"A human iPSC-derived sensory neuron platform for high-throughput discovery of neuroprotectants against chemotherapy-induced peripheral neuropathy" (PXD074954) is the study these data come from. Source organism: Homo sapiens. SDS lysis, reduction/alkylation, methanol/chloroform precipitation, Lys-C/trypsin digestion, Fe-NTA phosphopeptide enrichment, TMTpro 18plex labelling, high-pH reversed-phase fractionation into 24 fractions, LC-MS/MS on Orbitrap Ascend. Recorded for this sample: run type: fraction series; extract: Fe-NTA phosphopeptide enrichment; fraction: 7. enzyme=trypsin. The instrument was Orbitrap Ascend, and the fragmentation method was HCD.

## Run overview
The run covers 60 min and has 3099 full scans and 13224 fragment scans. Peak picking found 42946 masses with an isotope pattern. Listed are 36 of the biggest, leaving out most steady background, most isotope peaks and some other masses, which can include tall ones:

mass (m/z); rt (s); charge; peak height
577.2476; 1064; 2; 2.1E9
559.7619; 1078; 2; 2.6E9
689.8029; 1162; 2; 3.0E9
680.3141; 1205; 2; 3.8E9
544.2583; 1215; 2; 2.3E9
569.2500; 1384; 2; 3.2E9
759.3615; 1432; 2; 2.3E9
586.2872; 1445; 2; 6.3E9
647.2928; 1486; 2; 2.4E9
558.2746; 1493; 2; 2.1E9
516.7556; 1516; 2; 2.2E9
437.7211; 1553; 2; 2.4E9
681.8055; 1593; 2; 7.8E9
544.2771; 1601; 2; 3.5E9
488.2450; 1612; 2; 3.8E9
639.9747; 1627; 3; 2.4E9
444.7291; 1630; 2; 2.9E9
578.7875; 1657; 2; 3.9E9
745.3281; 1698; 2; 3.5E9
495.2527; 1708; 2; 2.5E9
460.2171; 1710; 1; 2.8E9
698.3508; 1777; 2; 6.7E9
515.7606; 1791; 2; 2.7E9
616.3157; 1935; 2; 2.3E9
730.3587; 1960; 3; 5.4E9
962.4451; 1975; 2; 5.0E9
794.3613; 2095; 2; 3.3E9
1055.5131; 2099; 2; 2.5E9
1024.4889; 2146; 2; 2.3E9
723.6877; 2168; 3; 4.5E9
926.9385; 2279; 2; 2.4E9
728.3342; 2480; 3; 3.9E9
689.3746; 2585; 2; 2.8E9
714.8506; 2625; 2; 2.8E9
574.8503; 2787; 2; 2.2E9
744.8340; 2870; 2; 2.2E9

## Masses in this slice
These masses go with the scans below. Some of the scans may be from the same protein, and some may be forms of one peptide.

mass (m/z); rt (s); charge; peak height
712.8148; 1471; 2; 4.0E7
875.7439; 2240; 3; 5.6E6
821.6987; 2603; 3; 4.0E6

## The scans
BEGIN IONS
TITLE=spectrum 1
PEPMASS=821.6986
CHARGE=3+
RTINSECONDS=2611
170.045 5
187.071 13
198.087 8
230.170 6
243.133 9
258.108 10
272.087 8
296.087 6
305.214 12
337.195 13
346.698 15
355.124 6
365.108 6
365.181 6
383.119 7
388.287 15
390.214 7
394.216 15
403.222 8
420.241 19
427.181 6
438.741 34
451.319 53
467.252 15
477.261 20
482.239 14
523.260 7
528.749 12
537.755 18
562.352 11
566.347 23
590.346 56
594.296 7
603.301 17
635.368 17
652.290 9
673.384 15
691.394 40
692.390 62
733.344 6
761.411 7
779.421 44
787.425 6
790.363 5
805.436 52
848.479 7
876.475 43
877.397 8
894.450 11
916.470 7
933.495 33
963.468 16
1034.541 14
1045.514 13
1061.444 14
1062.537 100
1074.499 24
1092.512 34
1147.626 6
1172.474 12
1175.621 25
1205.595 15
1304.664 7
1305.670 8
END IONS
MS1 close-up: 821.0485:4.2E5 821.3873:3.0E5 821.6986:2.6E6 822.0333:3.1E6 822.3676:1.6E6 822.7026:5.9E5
Identified fragments: 187.071 -> int(GE); 243.133 -> int(EL); 258.108 -> int(AGE); 305.214 -> tag ion; 346.698 -> y4-98^2; 390.214 -> y5-98^2; 420.241 -> b1; 451.319 -> y1; 477.261 -> b2; 562.352 -> a3; 566.347 -> y2; 590.346 -> b3; 635.368 -> y3-98; 652.290 -> y9-98^2; 673.384 -> b4-18; 691.394 -> b4; 692.390 -> y4-98; 733.344 -> y3; 779.421 -> y5-98; 787.425 -> b5-18; 790.363 -> y4; 805.436 -> b5; 848.479 -> a6; 876.475 -> b6; 877.397 -> y5; 894.450 -> y6-98; 916.470 -> b7-17; 933.495 -> b7; 1034.541 -> a8; 1045.514 -> b8-17; 1061.444 -> y7-98; 1062.537 -> b8; 1147.626 -> a9; 1175.621 -> b9; 1304.664 -> b10; 1305.670 -> b10 iso1
Best match: (tmtpro)-DGLTNAGELES(ph)DSGS(ph)DK(tmtpro)
ID confidence: confident, 99%

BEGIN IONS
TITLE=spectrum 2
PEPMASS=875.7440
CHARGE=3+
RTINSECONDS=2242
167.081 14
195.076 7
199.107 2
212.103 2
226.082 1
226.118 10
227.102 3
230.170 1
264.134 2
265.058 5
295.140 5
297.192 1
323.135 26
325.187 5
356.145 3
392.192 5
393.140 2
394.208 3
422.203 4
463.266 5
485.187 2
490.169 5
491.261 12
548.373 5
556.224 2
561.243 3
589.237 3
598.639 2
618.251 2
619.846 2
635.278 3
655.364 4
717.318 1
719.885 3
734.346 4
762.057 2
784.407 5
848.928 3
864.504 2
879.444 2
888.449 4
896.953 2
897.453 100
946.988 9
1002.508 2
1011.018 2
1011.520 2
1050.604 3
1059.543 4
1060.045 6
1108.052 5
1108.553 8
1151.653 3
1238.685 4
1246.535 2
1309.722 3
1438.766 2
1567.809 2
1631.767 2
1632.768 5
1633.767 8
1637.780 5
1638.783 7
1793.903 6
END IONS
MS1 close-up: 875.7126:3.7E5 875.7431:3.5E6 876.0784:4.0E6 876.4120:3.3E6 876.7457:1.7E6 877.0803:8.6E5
Identified fragments: 199.107 -> int(PE-28); 212.103 -> int(NP); 226.082 -> b2-98; 226.118 -> int(PQ); 227.102 -> int(PE); 323.135 -> b3-98; 325.187 -> int(PQV); 356.145 -> int(PEE); 485.187 -> int(PEEE); 548.373 -> y2; 556.224 -> int(PEEEA); 619.846 -> y8^2; 635.278 -> b6-98; 655.364 -> y9^2; 719.885 -> y10^2; 734.346 -> b7-98; 784.407 -> y11^2; 848.928 -> y12^2; 864.504 -> y4; 888.449 -> y13-18^2; 897.453 -> y13^2; 946.988 -> y14^2; 1002.508 -> y15-17^2; 1011.018 -> y15^2; 1011.520 -> y15^2 iso1; 1050.604 -> y6; 1059.543 -> y16^2; 1060.045 -> y16^2 iso1; 1151.653 -> y7; 1238.685 -> y8; 1309.722 -> y9; 1438.766 -> y10; 1567.809 -> y11; 1793.903 -> y13
Best match: (ac)-S(ph)NPSPQVPEEEASTSVC(cam)RPK(tmtpro)
ID confidence: leaning, 80%
Close rivals: (ac)-SNPS(ph)PQVPEEEASTSVC(cam)RPK(tmtpro), doubtful, 15%

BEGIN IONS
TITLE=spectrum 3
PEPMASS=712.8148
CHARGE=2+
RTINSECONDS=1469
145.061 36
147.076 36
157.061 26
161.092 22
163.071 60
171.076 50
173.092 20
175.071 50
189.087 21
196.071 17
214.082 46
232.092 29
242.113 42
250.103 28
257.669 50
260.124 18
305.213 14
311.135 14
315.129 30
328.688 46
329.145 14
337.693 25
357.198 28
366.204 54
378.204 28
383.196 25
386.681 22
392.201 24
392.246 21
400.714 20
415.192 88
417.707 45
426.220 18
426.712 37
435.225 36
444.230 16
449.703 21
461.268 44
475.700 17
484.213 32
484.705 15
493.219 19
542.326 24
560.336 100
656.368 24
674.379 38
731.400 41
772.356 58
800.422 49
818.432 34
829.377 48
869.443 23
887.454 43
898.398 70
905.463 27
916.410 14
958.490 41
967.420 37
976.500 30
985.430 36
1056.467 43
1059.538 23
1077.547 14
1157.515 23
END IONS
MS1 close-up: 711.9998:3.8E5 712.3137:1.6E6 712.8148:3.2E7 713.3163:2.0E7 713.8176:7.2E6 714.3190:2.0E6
Identified fragments: 145.061 -> y2-18; 163.071 -> y2; 232.092 -> y3-18; 242.113 -> int(SAT-18); 250.103 -> y3; 260.124 -> int(SAT); 305.213 -> tag ion; 392.246 -> b1; 461.268 -> b2-98; 560.336 -> b3-98; 674.379 -> b4-98; 731.400 -> b5-98; 772.356 -> b4; 818.432 -> b6-98; 829.377 -> b5; 898.398 -> b6-18; 905.463 -> b7-98; 916.410 -> b6; 976.500 -> b8-98; 985.430 -> b7-18; 1056.467 -> b8-18; 1077.547 -> b9-98; 1157.515 -> b9-18
Best match: (tmtpro)-SS(ph)VNGSSATSSG
ID confidence: confident, 98%

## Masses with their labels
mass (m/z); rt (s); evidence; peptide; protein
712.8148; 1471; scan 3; (tmtpro)-SS(ph)VNGSSATSSG; BMI1
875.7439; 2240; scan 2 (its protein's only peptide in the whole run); (ac)-S(ph)NPSPQVPEEEASTSVC(cam)RPK(tmtpro) (site uncertain); NFKBIL1 (rests on one peptide)
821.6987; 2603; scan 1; (tmtpro)-DGLTNAGELES(ph)DSGS(ph)DK(tmtpro); BMI1

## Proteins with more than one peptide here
- Scans 1 and 3: 2 peptides of Polycomb complex protein BMI-1 (BMI1, P35226). These scans cover residues 241-257 and 315-326 of its 326 residues.